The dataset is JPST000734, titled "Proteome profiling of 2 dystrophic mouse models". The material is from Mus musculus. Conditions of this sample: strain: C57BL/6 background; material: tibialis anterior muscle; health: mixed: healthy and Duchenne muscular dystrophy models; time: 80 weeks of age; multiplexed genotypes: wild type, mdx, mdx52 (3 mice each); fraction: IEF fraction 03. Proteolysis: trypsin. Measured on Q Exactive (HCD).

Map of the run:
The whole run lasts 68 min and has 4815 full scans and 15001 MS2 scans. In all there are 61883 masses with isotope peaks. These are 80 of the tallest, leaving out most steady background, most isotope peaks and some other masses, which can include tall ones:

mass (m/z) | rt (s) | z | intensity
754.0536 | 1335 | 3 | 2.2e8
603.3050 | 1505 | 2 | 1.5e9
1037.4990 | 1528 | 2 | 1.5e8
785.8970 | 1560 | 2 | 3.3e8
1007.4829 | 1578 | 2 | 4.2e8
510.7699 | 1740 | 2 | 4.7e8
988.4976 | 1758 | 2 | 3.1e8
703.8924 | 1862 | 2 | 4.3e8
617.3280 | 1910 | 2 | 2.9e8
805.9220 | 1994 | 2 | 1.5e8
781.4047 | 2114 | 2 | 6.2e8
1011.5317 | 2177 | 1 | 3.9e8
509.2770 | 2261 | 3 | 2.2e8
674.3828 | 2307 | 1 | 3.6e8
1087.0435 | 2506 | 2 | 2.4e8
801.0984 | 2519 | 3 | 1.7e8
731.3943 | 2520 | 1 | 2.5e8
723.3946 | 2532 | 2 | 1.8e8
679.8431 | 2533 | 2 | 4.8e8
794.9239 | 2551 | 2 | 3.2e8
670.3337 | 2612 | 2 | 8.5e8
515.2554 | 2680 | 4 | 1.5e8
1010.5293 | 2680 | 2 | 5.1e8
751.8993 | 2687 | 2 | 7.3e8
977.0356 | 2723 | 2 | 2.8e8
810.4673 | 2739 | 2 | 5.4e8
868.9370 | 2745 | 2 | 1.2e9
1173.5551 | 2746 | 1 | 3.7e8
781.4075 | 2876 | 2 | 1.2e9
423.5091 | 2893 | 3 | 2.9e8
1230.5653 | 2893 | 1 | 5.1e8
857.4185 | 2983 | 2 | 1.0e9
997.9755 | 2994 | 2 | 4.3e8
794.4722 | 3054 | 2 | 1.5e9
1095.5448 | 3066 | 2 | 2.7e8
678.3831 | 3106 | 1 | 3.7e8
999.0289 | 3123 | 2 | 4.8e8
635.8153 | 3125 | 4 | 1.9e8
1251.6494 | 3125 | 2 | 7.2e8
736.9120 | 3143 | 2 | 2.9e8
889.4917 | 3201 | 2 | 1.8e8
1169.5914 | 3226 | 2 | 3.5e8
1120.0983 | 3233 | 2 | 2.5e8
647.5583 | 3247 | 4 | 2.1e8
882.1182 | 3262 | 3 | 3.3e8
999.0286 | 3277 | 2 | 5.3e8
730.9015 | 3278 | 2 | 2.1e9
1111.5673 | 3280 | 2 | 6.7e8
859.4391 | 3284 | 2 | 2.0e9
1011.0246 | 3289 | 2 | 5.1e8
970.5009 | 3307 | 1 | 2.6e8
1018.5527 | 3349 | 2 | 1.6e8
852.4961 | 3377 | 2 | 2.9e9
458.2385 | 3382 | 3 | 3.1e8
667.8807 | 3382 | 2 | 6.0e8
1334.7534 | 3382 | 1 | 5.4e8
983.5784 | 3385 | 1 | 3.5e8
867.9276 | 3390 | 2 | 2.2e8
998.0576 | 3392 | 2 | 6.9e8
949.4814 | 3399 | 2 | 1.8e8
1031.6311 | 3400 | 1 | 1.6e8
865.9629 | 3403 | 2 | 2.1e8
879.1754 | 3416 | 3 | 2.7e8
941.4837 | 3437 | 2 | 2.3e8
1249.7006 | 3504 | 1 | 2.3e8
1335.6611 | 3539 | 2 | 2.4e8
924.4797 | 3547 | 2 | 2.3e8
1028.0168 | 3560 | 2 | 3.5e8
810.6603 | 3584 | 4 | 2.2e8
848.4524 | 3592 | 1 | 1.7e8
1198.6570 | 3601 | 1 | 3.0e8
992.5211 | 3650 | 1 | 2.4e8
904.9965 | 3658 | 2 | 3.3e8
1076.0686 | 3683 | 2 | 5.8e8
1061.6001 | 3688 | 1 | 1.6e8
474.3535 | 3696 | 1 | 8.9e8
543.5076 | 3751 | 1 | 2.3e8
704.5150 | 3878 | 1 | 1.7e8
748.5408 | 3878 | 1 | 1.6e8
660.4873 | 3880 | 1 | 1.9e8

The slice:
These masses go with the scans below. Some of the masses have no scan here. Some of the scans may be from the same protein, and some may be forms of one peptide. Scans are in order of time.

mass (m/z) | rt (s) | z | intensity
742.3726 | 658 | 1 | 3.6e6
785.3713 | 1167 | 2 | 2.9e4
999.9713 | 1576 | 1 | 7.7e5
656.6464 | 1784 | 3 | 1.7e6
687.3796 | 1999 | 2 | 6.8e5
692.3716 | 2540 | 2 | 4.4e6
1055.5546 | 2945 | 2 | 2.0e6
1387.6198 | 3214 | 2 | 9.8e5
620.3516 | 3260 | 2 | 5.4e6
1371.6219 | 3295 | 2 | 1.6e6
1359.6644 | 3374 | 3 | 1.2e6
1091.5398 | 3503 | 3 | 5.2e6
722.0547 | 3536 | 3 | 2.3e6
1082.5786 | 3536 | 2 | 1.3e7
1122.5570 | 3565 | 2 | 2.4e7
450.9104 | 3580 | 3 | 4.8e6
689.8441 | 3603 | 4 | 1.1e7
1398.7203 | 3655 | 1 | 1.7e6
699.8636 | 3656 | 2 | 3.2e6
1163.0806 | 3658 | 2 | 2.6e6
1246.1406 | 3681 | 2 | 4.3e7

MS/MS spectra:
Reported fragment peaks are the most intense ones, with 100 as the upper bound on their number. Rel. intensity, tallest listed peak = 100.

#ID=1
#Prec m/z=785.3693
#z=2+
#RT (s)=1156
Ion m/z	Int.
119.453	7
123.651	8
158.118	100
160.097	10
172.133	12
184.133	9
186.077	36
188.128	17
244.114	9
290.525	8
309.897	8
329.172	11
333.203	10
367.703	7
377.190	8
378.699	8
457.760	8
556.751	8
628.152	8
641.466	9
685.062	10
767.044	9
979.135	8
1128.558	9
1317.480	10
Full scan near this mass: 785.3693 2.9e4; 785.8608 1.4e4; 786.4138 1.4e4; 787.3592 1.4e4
Assigned peaks: nothing assigned
Putative IDs: unassigned

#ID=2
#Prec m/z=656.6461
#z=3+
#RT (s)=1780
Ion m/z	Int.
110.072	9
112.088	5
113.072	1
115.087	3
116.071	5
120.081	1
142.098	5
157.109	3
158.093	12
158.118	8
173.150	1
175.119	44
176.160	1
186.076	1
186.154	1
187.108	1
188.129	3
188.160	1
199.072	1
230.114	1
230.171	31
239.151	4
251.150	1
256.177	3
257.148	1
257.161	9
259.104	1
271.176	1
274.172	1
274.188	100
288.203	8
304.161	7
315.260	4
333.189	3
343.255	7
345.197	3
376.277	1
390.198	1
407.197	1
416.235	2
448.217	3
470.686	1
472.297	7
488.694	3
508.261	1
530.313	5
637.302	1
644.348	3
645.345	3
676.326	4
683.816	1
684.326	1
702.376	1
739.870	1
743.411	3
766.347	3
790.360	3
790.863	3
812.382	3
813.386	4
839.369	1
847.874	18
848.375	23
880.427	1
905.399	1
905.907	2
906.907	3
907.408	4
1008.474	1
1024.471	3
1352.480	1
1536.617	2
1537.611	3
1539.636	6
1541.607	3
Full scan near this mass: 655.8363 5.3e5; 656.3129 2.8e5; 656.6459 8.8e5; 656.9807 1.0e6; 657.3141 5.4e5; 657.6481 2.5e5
Assigned peaks: nothing assigned
Putative IDs: unidentified

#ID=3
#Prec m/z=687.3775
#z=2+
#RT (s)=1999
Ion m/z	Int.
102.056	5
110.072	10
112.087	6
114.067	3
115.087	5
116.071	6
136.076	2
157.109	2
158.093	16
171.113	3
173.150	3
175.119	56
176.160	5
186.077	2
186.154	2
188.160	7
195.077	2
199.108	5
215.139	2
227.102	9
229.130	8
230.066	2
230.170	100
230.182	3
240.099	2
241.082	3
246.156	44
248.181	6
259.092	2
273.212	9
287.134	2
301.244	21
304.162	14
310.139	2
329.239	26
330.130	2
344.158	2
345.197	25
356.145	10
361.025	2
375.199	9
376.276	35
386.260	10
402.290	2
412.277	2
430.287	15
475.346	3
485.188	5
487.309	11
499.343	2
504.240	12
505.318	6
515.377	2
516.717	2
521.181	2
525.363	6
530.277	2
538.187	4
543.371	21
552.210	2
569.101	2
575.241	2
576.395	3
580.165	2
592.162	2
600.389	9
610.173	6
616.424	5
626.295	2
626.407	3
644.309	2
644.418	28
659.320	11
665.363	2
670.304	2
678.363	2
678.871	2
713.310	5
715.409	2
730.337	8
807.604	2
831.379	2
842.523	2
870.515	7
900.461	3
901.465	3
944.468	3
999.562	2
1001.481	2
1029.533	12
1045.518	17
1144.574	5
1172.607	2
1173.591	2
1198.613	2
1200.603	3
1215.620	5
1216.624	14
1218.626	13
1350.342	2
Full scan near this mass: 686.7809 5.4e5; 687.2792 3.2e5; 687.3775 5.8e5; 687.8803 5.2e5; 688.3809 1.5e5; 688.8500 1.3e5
Assigned peaks: 175.119 -> y1 +R, 246.156 -> y2 +A, 375.199 -> y3 +E, 504.240 -> y4 +E, 730.337 -> y6 +PE, 831.379 -> y7 +T, 944.468 -> y8 +L, 1045.518 -> y9 +T, 329.239 -> b1 +[TMT6plex]-V, 430.287 -> b2 +T, 543.371 -> b3 +L, 644.418 -> b4 +T, 870.515 -> b6 +PE, 999.562 -> b7 +E, 157.109 -> y1-H2O, 158.093 -> y1-NH3, 229.130 -> y2-NH3, 713.310 -> y6-NH3, 412.277 -> b2-H2O, 525.363 -> b3-H2O, 626.407 -> b4-H2O, 301.244 -> a1, 402.290 -> a2, 515.377 -> a3, 616.424 -> a4, 842.523 -> a6, 678.871 -> p-NH3 2+, 171.113 -> int. TP-CO, 199.108 -> int. TP, 215.139 -> int. TL, 227.102 -> int. PE, 241.082 -> int. EE-H2O, 259.092 -> int. EE, 330.130 -> int. EEA, 356.145 -> int. PEE, 485.188 -> int. PEEE, 102.056 -> Imm-E, 112.087 -> Imm-R-NH3, 230.170 -> intact tag
Putative IDs:
- [TMT6plex]-VTLTPEEEAR (confidence 99%)
Protein: L-lactate dehydrogenase A chain (Ldha, P06151)

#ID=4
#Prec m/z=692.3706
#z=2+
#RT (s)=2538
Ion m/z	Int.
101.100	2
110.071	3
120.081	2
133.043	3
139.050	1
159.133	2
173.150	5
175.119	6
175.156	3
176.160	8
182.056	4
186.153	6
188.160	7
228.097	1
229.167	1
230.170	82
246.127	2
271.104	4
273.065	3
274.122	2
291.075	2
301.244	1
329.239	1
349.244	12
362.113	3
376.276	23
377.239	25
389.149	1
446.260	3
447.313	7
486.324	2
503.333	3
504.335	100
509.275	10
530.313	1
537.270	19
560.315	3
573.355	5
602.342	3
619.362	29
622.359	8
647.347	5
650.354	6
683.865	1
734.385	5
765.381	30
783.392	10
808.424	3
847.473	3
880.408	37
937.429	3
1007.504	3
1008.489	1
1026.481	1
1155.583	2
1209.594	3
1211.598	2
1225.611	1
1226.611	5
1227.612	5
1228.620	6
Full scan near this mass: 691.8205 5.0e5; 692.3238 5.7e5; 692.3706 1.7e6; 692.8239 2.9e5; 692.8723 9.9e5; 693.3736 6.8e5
Assigned peaks: 376.276 -> y1 +K[TMT6plex], 447.313 -> y2 +A, 504.335 -> y3 +G, 619.362 -> y4 +N[Deamidated], 734.385 -> y5 +D, 847.473 -> y6 +L, 1007.504 -> y7 +C[Carbamidomethyl], 377.239 -> b1 +[TMT6plex]-F, 537.270 -> b2 +C[Carbamidomethyl], 650.354 -> b3 +L, 765.381 -> b4 +D, 880.408 -> b5 +N[Deamidated], 937.429 -> b6 +G, 486.324 -> y3-H2O, 349.244 -> a1, 509.275 -> a2, 622.359 -> a3, 246.127 -> int. C[Carbamidomethyl]L-CO, 274.122 -> int. C[Carbamidomethyl]L, 389.149 -> int. C[Carbamidomethyl]LD, 120.081 -> Imm-F, 133.043 -> Imm-C(cam), 230.170 -> intact tag
Putative IDs:
- [TMT6plex]-FC[Carbamidomethyl]LDN[Deamidated]GAK[TMT6plex] (confidence 99%)
Protein: Phosphoglycerate kinase 1 (Pgk1, P09411)

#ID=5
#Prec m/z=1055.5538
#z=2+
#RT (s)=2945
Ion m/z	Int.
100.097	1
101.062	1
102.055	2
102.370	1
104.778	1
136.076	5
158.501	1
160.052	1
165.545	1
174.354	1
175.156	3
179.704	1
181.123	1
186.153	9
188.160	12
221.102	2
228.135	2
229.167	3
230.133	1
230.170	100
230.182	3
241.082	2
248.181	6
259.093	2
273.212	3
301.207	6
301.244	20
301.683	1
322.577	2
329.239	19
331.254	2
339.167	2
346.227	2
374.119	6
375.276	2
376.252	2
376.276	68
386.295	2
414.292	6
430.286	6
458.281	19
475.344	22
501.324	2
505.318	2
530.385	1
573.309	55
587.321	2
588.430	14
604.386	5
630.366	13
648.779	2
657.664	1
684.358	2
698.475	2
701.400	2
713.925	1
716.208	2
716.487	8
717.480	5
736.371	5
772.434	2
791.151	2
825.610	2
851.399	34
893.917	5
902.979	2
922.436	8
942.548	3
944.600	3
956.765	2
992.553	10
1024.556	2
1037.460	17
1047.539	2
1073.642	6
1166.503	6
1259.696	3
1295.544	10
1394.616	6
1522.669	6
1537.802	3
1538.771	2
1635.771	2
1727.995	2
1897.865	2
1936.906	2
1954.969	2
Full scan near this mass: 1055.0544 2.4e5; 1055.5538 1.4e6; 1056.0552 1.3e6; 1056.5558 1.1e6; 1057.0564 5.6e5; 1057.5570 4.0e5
Assigned peaks: 376.276 -> y1 +K[TMT6plex], 475.344 -> y2 +V, 588.430 -> y3 +L, 716.487 -> y4 +Q, 944.600 -> y6 +EV, 1073.642 -> y7 +E, 1259.696 -> y9 +AD, 1537.802 -> y11 +YD, 329.239 -> b1 +[TMT6plex]-V, 458.281 -> b2 +E, 573.309 -> b3 +D, 736.371 -> b4 +Y, 851.399 -> b5 +D, 922.436 -> b6 +A, 1037.460 -> b7 +D, 1166.503 -> b8 +E, 1295.544 -> b9 +E, 1394.616 -> b10 +V, 1522.669 -> b11 +Q, 1635.771 -> b12 +L, 698.475 -> y4-H2O, 301.244 -> a1, 430.286 -> a2, 228.135 -> int. VQ, 241.082 -> int. EE-H2O, 259.093 -> int. EE, 374.119 -> int. DEE, 102.055 -> Imm-E, 136.076 -> Imm-Y, 230.170 -> intact tag
Putative IDs:
- [TMT6plex]-VEDYDADEEVQLVK[TMT6plex] (confidence 99%)
Protein: Basal cell adhesion molecule (Bcam, Q9R069)

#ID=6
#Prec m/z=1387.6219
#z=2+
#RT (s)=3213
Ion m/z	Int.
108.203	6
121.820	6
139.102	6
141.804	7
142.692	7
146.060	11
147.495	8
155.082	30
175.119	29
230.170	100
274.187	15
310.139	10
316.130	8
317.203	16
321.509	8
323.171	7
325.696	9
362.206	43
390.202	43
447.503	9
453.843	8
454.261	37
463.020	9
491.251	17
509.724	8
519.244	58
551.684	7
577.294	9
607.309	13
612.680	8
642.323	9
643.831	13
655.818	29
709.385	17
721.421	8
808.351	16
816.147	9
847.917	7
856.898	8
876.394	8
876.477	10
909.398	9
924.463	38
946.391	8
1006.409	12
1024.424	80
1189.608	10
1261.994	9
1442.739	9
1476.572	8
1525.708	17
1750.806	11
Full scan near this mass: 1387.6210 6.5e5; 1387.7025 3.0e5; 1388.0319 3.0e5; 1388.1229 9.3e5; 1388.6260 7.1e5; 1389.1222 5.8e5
Assigned peaks: 175.119 -> y1 +R, 274.187 -> y2 +V, 924.463 -> y7, 1750.806 -> y15, 390.202 -> b1 +[TMT6plex]-C[Carbamidomethyl], 519.244 -> b2 +E, 808.351 -> b4 +AW[Dioxidation], 909.398 -> b5 +T, 1024.424 -> b6 +D, 1006.409 -> b6-H2O, 362.206 -> a1, 491.251 -> a2, 155.082 -> int. PG, 323.171 -> int. PGPA, 230.170 -> intact tag
Putative IDs:
- [TMT6plex]-C[Carbamidomethyl]EAW[Dioxidation]TDPEPGPAYDLTFC[Carbamidomethyl]EVR (confidence 40%)
Protein: Myomesin 2 (Myom2, Q14BI5), if the peptide is right

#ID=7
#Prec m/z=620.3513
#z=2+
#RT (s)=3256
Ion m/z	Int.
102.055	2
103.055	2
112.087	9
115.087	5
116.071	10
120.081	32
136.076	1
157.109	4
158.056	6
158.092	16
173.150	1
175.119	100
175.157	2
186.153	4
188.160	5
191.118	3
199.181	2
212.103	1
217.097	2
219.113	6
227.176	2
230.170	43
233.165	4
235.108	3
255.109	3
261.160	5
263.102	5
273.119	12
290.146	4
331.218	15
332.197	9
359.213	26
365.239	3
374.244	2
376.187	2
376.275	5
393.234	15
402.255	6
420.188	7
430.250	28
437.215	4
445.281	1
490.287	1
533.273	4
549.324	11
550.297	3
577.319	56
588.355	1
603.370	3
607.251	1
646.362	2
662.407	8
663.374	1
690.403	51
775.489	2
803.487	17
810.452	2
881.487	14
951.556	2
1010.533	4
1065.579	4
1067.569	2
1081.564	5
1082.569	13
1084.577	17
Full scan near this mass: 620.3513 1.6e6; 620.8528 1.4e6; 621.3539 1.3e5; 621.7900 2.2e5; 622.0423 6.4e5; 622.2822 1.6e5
Assigned peaks: 175.119 -> y1 +R, 290.146 -> y2 +D, 437.215 -> y3 +F, 550.297 -> y4 +L, 332.197 -> y5 2+ +L, 810.452 -> y6 +F, 881.487 -> y7 +A, 359.213 -> b1 +[TMT6plex]-E, 430.250 -> b2 +A, 577.319 -> b3 +F, 690.403 -> b4 +L, 803.487 -> b5 +L, 1065.579 -> b7 +FD, 157.109 -> y1-H2O, 158.092 -> y1-NH3, 273.119 -> y2-NH3, 420.188 -> y3-NH3, 533.273 -> y4-NH3, 646.362 -> y5-NH3, 331.218 -> a1, 402.255 -> a2, 549.324 -> a3, 662.407 -> a4, 775.489 -> a5, 191.118 -> int. AF-CO, 199.181 -> int. LL-CO, 219.113 -> int. AF, 227.176 -> int. LL, 233.165 -> int. FL-CO, 235.108 -> int. FD-CO, 261.160 -> int. FL, 263.102 -> int. FD, 374.244 -> int. FLL, 376.187 -> int. LFD, 445.281 -> int. AFLL, 102.055 -> Imm-E, 112.087 -> Imm-R-NH3, 120.081 -> Imm-F, 230.170 -> intact tag
Putative IDs:
- [TMT6plex]-EAFLLFDR (confidence 99%)
Protein: Myosin light chain 1/3, skeletal muscle isoform (Myl1, P05977) (or a close relative)

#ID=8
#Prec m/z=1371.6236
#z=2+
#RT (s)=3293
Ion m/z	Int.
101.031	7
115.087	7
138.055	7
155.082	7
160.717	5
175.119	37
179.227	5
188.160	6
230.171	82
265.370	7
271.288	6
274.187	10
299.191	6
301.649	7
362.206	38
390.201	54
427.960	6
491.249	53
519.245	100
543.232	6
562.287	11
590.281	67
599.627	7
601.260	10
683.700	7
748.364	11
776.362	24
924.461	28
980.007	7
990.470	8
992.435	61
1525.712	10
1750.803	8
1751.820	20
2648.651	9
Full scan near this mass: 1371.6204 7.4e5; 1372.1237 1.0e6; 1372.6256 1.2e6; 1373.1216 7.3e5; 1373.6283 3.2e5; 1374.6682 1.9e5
Assigned peaks: 175.119 -> y1 +R, 274.187 -> y2 +V, 924.461 -> y7, 1750.803 -> y15, 390.201 -> b1 +[TMT6plex]-C[Carbamidomethyl], 519.245 -> b2 +E, 590.281 -> b3 +A, 776.362 -> b4 +W, 992.435 -> b6 +TD, 362.206 -> a1, 491.249 -> a2, 562.287 -> a3, 748.364 -> a4, 155.082 -> int. PG, 601.260 -> int. PGPAYD, 230.171 -> intact tag
Putative IDs:
- [TMT6plex]-C[Carbamidomethyl]EAWTDPEPGPAYDLTFC[Carbamidomethyl]EVR (confidence 90%)
Protein: Myomesin 2 (Myom2, Q14BI5)

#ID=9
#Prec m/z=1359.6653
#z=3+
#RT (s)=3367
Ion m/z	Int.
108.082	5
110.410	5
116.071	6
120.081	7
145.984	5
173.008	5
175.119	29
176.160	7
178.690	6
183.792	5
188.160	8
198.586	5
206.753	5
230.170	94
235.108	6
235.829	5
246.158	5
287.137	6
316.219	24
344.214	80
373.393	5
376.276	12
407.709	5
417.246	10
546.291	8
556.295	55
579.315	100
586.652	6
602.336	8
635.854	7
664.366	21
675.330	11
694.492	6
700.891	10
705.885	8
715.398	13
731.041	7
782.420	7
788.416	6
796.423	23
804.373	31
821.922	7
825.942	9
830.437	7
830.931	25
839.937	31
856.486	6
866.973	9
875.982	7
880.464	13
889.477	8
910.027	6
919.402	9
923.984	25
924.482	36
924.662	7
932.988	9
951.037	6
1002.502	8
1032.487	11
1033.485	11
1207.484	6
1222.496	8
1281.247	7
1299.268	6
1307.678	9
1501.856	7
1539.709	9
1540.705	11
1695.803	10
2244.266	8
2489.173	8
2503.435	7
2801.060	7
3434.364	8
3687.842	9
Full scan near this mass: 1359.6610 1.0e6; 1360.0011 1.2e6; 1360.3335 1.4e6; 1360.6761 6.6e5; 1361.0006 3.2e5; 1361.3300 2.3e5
Assigned peaks: 175.119 -> y1 +R, 417.246 -> y3 +LE, 546.291 -> y4 +E, 675.330 -> y5 +E, 804.373 -> y6 +E, 919.402 -> y7 +D, 1032.487 -> y8 +L, 1539.709 -> y13, 1695.803 -> y15 +GV, 344.214 -> b1 +[TMT6plex]-N, 556.295 -> b3 +PD, 579.315 -> b6 2+ +K[TMT6plex]ED, 635.854 -> b7 2+ +L, 664.366 -> b8 2+ +G, 796.423 -> b10 2+ +TY, 839.937 -> b11 2+ +S, 889.477 -> b12 2+ +V, 932.988 -> b13 2+ +S, 287.137 -> y2-NH3, 705.885 -> b9-H2O 2+, 830.931 -> b11-H2O 2+, 880.464 -> b12-H2O 2+, 923.984 -> b13-H2O 2+, 924.482 -> b13-NH3 2+, 316.219 -> a1, 235.108 -> int. SF, 602.336 -> int. DK[TMT6plex]E, 120.081 -> Imm-F, 230.170 -> intact tag, 1033.485 -> y8 iso1, 1540.705 -> y13 iso1
Putative IDs:
- [TMT6plex]-NPDK[TMT6plex]EDLGTYSVSVSDTDGVSSSFVLDEEELER (confidence 50%)
- [TMT6plex]-NPDK[TMT6plex]EDIGTYSVSVSDTDGVSSSFVLDEEELER (confidence 50%)
The sequence fits with Ile and with Leu.
Protein: Myomesin 2 (Myom2, Q14BI5)

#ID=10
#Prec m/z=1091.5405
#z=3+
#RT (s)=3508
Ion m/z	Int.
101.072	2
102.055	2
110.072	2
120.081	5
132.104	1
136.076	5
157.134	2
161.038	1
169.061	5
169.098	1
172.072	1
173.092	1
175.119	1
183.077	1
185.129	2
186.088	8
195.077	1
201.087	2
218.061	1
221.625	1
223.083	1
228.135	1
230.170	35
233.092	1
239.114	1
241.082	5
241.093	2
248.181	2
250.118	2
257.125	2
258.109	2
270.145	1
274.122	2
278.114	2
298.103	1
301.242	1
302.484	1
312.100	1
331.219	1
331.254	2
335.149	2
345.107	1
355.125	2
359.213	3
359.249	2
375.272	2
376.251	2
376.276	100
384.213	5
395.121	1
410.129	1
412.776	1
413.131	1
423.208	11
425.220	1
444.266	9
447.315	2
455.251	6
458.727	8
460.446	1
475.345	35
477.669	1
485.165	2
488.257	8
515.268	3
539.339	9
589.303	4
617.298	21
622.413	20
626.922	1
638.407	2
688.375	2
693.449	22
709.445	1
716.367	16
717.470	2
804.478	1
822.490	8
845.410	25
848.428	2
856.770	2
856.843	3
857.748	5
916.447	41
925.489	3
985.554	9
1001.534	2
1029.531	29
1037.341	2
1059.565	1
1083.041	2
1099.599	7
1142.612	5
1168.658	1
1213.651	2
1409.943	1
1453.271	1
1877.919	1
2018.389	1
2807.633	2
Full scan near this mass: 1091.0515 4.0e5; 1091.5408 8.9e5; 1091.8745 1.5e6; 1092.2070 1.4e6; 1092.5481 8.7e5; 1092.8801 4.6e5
Assigned peaks: 376.276 -> y1 +K[TMT6plex], 475.345 -> y2 +V, 622.413 -> y3 +F, 693.449 -> y4 +A, 822.490 -> y5 +E, 985.554 -> y6 +Y, 1099.599 -> y7 +N, 359.213 -> b1 +[TMT6plex]-E, 488.257 -> b2 +E, 617.298 -> b3 +E, 716.367 -> b4 +V, 845.410 -> b5 +E, 916.447 -> b6 +A, 1029.531 -> b7 +L, 1142.612 -> b8 +L, 1213.651 -> b9 +A, 359.249 -> y1-NH3, 804.478 -> y5-H2O, 331.219 -> a1, 589.303 -> a3, 688.375 -> a4, 1001.534 -> a7, 157.134 -> int. AL-CO, 172.072 -> int. NG, 173.092 -> int. EA-CO, 183.077 -> int. EA-H2O, 185.129 -> int. AL, 186.088 -> int. GQ, 201.087 -> int. EA, 218.061 -> int. GC[Carbamidomethyl], 228.135 -> int. IN, 250.118 -> int. NY-CO, 257.125 -> int. AGQ, 258.109 -> int. QE, 274.122 -> int. C[Carbamidomethyl]I, 278.114 -> int. NY, 101.072 -> Imm-Q, 102.055 -> Imm-E, 120.081 -> Imm-F, 136.076 -> Imm-Y, 230.170 -> intact tag
Putative IDs:
- [TMT6plex]-EEEVEALLAGQEDSNGC[Carbamidomethyl]INYEAFVK[TMT6plex] (confidence 99%)
Protein: Myosin light chain 1/3, skeletal muscle isoform (Myl1, P05977)

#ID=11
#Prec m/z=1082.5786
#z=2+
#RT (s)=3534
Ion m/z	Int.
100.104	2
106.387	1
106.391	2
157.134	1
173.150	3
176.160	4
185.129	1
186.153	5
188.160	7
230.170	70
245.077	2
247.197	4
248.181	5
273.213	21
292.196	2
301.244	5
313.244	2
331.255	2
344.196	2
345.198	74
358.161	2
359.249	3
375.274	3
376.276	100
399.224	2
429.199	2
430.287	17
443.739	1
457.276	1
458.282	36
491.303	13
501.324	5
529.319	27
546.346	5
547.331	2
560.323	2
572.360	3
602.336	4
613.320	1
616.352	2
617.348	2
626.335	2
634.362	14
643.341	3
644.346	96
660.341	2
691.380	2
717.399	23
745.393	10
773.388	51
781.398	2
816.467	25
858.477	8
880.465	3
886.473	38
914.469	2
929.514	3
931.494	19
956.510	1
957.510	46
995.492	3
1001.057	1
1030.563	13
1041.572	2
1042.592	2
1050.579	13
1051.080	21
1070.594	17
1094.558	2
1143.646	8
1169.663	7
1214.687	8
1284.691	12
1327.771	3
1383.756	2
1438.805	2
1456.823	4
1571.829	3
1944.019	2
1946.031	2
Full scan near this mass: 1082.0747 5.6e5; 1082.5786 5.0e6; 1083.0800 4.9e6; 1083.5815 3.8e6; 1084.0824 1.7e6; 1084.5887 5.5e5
Assigned peaks: 376.276 -> y1 +K[TMT6plex], 491.303 -> y2 +D, 634.362 -> y3 +E[Methyl], 781.398 -> y4 +M[Oxidation], 880.465 -> y5 +V, 995.492 -> y6 +D, 1094.558 -> y7 +V, 345.198 -> b1 +[TMT6plex]-D, 458.282 -> b2 +L, 529.319 -> b3 +A, 644.346 -> b4 +D, 773.388 -> b5 +E, 886.473 -> b6 +L, 957.510 -> b7 +A, 1070.594 -> b8 +L, 1169.663 -> b9 +V, 1284.691 -> b10 +D, 1383.756 -> b11 +V, 359.249 -> y1-NH3, 616.352 -> y3-H2O, 717.399 -> y4-CH4SO, 816.467 -> y5-CH4SO, 931.494 -> y6-CH4SO, 1030.563 -> y7-CH4SO, 1143.646 -> y8-CH4SO, 1214.687 -> y9-CH4SO, 1327.771 -> y10-CH4SO, 1571.829 -> y12-CH4SO, 626.335 -> b4-H2O, 430.287 -> a2, 501.324 -> a3, 745.393 -> a5, 858.477 -> a6, 929.514 -> a7, 1042.592 -> a8, 1050.579 -> p-CH4SO 2+, 157.134 -> int. LA-CO, 185.129 -> int. LA, 245.077 -> int. DE, 358.161 -> int. DEL, 399.224 -> int. ALVD, 429.199 -> int. LADE, 230.170 -> intact tag, 1051.080 -> p-CH4SO 2+ iso1
Putative IDs:
- [TMT6plex]-DLADELALVDVM[Oxidation]E[Methyl]DK[TMT6plex] (confidence 90%)
Protein: L-lactate dehydrogenase A chain (Ldha, P06151)

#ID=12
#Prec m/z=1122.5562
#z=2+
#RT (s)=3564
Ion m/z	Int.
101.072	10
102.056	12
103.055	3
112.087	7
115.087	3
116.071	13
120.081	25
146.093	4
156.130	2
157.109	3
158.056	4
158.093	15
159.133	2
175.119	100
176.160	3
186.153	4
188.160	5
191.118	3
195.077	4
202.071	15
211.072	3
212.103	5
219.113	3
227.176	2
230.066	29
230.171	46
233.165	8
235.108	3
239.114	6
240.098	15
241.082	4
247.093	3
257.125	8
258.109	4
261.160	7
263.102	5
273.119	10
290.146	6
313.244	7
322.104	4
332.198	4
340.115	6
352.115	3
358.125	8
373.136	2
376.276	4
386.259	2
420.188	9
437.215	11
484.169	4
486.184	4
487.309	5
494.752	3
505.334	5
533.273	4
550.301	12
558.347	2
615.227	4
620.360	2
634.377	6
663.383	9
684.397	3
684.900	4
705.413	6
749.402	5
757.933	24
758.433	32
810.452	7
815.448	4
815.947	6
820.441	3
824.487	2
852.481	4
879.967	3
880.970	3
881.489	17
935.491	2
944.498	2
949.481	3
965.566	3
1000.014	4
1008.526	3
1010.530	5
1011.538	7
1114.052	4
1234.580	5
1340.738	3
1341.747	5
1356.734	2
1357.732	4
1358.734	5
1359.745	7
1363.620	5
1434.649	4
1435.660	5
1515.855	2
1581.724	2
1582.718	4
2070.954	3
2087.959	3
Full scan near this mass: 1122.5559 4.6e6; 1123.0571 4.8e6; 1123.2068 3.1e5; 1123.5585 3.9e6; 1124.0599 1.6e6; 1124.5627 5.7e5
Compared with scan 7, this peptide measures about 1004.41 Da heavier. Recurring here: that scan's y1, y2, y3, y4, y6 and y7. Shifted by that mass: scan 7's b1 to 1363.620 (b8 here), b2 to 1434.649 (b9 here), b3 to 1581.724 (b10 here).
Assigned peaks: 175.119 -> y1 +R, 290.146 -> y2 +D, 437.215 -> y3 +F, 550.301 -> y4 +L, 663.383 -> y5 +L, 810.452 -> y6 +F, 881.489 -> y7 +A, 1010.530 -> y8 +E, 1234.580 -> b7, 1363.620 -> b8 +E, 1434.649 -> b9 +A, 1581.724 -> b10 +F, 157.109 -> y1-H2O, 158.093 -> y1-NH3, 273.119 -> y2-NH3, 420.188 -> y3-NH3, 533.273 -> y4-NH3, 1114.052 -> p-NH3 2+, 332.198 -> int. AFL, 373.136 -> int. QED, 101.072 -> Imm-Q, 102.056 -> Imm-E, 112.087 -> Imm-R-NH3, 120.081 -> Imm-F, 230.171 -> intact tag, 1435.660 -> b9 iso1, 1582.718 -> b10 iso1
Putative IDs:
- [TMT6plex]-EQQEDFK[Succinyl]EAFLLFDR (confidence 90%)
Protein: Myosin light chain 1/3, skeletal muscle isoform (Myl1, P05977)

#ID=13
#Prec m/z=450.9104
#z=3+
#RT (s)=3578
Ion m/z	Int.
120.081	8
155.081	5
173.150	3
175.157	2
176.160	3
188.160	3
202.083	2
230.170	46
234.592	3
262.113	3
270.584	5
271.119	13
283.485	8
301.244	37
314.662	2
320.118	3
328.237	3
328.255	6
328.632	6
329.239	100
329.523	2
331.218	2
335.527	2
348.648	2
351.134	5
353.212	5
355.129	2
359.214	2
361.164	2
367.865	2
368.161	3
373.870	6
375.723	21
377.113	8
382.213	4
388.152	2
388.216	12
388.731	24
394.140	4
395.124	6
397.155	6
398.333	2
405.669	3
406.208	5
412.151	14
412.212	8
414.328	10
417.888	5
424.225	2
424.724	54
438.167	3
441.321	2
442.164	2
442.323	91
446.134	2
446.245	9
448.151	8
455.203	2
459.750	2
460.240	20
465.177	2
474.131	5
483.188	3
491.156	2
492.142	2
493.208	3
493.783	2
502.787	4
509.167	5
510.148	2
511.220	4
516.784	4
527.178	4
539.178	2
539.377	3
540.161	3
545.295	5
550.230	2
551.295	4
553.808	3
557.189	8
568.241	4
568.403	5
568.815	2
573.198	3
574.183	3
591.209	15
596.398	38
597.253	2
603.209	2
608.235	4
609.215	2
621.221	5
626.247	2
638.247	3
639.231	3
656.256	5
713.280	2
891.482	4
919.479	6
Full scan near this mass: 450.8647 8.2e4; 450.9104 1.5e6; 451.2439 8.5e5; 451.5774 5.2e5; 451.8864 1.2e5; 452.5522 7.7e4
Assigned peaks: 656.256 -> y6, 329.239 -> b1 +[TMT6plex]-V, 442.323 -> b2 +L, 539.377 -> b3 +P, 596.398 -> b4 +G, 919.479 -> b7 +VD[Cation:Ca]A, 638.247 -> y6-H2O, 639.231 -> y6-NH3, 301.244 -> a1, 414.328 -> a2, 568.403 -> a4, 891.482 -> a7, 230.170 -> intact tag
Putative IDs:
- [TMT6plex]-VLPGVDALSNV plus a calcium ion in place of two protons (+37.947 Da), site not determined (confidence 90%)
Protein: Phosphoglycerate kinase 1 (Pgk1, P09411)

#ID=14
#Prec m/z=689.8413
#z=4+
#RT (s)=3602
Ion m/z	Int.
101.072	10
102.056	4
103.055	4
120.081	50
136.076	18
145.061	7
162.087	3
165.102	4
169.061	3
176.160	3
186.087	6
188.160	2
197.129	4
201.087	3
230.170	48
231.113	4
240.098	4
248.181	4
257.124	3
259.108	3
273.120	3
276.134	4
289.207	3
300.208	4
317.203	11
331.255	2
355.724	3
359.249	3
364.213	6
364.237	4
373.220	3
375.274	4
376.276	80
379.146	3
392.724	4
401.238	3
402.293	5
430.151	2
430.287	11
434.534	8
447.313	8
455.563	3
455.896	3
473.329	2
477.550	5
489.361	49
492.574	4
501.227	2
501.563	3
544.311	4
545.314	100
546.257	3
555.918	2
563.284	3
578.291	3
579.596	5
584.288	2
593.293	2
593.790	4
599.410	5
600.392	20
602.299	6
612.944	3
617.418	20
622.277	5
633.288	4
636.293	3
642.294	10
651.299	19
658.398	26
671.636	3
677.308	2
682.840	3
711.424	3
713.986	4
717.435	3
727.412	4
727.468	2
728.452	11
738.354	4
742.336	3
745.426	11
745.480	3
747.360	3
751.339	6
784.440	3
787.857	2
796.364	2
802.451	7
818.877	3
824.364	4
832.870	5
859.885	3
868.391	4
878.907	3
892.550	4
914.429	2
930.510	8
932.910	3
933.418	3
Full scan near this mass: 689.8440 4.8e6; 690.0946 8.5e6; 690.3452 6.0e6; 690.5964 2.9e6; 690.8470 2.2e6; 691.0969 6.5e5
Assigned peaks: nothing assigned
Putative IDs: unassigned

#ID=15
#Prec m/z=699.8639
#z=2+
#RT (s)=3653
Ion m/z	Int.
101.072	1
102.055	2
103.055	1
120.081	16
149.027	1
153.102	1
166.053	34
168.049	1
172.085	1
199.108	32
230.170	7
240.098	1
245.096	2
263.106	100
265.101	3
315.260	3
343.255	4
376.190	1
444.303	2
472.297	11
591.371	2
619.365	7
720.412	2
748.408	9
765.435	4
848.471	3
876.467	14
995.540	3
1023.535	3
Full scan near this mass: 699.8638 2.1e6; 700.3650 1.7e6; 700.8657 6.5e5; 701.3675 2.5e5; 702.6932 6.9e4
Assigned peaks: 166.053 -> y1 +M[Oxidation], 263.106 -> y2 +P, 376.190 -> y3 +L, 343.255 -> b1 +[TMT6plex]-I, 472.297 -> b2 +E, 619.365 -> b3 +F, 748.408 -> b4 +E, 876.467 -> b5 +Q, 1023.535 -> b6 +F, 199.108 -> y2-CH4SO, 245.096 -> y2-H2O, 315.260 -> a1, 444.303 -> a2, 591.371 -> a3, 720.412 -> a4, 848.471 -> a5, 995.540 -> a6, 101.072 -> Imm-Q, 102.055 -> Imm-E, 120.081 -> Imm-F, 230.170 -> intact tag
Putative IDs:
- [TMT6plex]-IEFEQFLPM[Oxidation] (confidence 99%)
Protein: Myosin light chain 1/3, skeletal muscle isoform (Myl1, P05977)

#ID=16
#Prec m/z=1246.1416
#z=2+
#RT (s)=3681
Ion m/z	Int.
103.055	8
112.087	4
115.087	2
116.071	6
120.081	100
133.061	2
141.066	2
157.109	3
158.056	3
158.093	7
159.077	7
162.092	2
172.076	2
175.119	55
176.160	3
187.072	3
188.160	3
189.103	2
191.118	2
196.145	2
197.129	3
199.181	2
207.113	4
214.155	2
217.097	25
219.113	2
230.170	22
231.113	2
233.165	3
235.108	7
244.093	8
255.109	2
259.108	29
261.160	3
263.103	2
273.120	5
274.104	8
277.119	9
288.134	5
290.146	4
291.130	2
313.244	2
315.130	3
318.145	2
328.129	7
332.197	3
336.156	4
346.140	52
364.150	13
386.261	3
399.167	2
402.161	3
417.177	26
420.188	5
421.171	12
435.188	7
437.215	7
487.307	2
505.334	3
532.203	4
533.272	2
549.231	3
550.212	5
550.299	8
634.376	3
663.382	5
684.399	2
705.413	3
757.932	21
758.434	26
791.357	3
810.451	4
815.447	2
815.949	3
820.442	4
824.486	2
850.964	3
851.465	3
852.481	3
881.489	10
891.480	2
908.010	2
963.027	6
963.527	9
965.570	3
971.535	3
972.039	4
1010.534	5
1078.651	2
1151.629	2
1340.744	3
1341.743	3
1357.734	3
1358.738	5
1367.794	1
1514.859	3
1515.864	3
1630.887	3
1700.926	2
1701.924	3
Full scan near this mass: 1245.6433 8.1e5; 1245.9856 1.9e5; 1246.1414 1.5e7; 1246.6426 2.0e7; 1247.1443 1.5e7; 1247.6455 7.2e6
Relative to scan 7, the neutral mass is about 1251.58 Da heavier. Shared peaks include scan 7's y1, y2, y3, y4, y6 and y7.
Assigned peaks: 175.119 -> y1 +R, 290.146 -> y2 +D, 437.215 -> y3 +F, 550.299 -> y4 +L, 663.382 -> y5 +L, 810.451 -> y6 +F, 881.489 -> y7 +A, 1010.534 -> y8 +E, 1367.794 -> y9 +K[TMT6plex], 684.399 -> y9 2+, 1514.859 -> y10 +F, 757.932 -> y10 2+, 815.447 -> y11 2+ +D, 1700.926 -> y12 +A, 850.964 -> y12 2+, 971.535 -> y14 2+ +QI, 277.119 -> b2 +[Acetyl]-SF, 364.150 -> b3 +S, 435.188 -> b4 +A, 550.212 -> b5 +D, 791.357 -> b7 +QI, 157.109 -> y1-H2O, 158.093 -> y1-NH3, 273.120 -> y2-NH3, 420.188 -> y3-NH3, 533.272 -> y4-NH3, 963.027 -> y14-NH3 2+, 259.108 -> b2-H2O, 346.140 -> b3-H2O, 417.177 -> b4-H2O, 532.203 -> b5-H2O, 336.156 -> a3, 141.066 -> int. SA-H2O, 159.077 -> int. SA, 187.072 -> int. AD, 191.118 -> int. AF-CO, 207.113 -> int. FS-CO, 217.097 -> int. FS-H2O, 219.113 -> int. AF, 233.165 -> int. FL-CO, 235.108 -> int. FS, 244.093 -> int. DQ, 261.160 -> int. FL, 263.103 -> int. DF, 274.104 -> int. SAD, 315.130 -> int. ADQ, 332.197 -> int. AFL, 402.161 -> int. SADQ, 421.171 -> int. FSAD, 487.307 -> int. K[TMT6plex]E, 505.334 -> int. FK[TMT6plex], 634.376 -> int. FK[TMT6plex]E, 705.413 -> int. FK[TMT6plex]EA, 112.087 -> Imm-R-NH3, 120.081 -> Imm-F, 230.170 -> intact tag, 758.434 -> y10 2+ iso1, 815.949 -> y11 2+ iso1, 851.465 -> y12 2+ iso1, 963.527 -> y14-NH3 2+ iso1, 972.039 -> y14 2+ iso1, 1515.864 -> y10 iso1, 1701.924 -> y12 iso1
Putative IDs:
- [Acetyl]-SFSADQIADFK[TMT6plex]EAFLLFDR (confidence 99%)
Protein: a variant or close relative of Myosin light chain 1/3, skeletal muscle isoform (Myl1, P05977)

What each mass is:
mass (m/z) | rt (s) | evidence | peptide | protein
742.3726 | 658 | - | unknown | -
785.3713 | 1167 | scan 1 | unknown | -
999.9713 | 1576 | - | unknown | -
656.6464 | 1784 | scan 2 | unknown | -
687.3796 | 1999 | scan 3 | [TMT6plex]-VTLTPEEEAR | Ldha
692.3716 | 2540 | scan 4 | [TMT6plex]-FC[Carbamidomethyl]LDN[Deamidated]GAK[TMT6plex] | Pgk1
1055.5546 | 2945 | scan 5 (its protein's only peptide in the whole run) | [TMT6plex]-VEDYDADEEVQLVK[TMT6plex] | Bcam (rests on one peptide)
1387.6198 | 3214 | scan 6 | [TMT6plex]-C[Carbamidomethyl]EAW[Dioxidation]TDPEPGPAYDLTFC[Carbamidomethyl]EVR (only a guess) | Myom2, if the peptide is right
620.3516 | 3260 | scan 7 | [TMT6plex]-EAFLLFDR | Myl1 (or a close relative)
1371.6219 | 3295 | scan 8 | [TMT6plex]-C[Carbamidomethyl]EAWTDPEPGPAYDLTFC[Carbamidomethyl]EVR | Myom2
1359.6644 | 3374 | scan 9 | [TMT6plex]-NPDK[TMT6plex]EDLGTYSVSVSDTDGVSSSFVLDEEELER (I or L uncertain) | Myom2
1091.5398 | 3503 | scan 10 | [TMT6plex]-EEEVEALLAGQEDSNGC[Carbamidomethyl]INYEAFVK[TMT6plex] | Myl1
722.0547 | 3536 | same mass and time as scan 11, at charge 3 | [TMT6plex]-DLADELALVDVM[Oxidation]E[Methyl]DK[TMT6plex] | Ldha
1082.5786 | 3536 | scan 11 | [TMT6plex]-DLADELALVDVM[Oxidation]E[Methyl]DK[TMT6plex] | Ldha
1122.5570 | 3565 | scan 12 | [TMT6plex]-EQQEDFK[Succinyl]EAFLLFDR | Myl1
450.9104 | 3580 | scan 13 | [TMT6plex]-VLPGVDALSNV + a calcium ion in place of two protons (+37.947 Da) (site open) | Pgk1
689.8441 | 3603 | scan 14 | unknown | -
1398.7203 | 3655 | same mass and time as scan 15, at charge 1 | [TMT6plex]-IEFEQFLPM[Oxidation] | Myl1
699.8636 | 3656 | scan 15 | [TMT6plex]-IEFEQFLPM[Oxidation] | Myl1
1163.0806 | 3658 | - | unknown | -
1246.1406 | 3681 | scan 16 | [Acetyl]-SFSADQIADFK[TMT6plex]EAFLLFDR | a variant or close relative of Myl1

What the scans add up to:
- Scans 3 and 11: 2 peptides of L-lactate dehydrogenase A chain (Ldha, P06151). These scans cover residues 43-57 and 306-315 of its 332 residues.
- Scans 4 and 13: 2 peptides of Phosphoglycerate kinase 1 (Pgk1, P09411). These scans cover residues 49-56 and 407-417 of its 417 residues.
- Scans 7, 10, 12, 15 and 16: 5 peptides of Myosin light chain 1/3, skeletal muscle isoform (Myl1, P05977) or of its close relatives.
- Scans 8 and 9: 2 peptides of Myomesin 2 (Myom2, Q14BI5). These scans cover residues 805-825 and 971-1003 of its 1463 residues. Scan 6 may belong here too.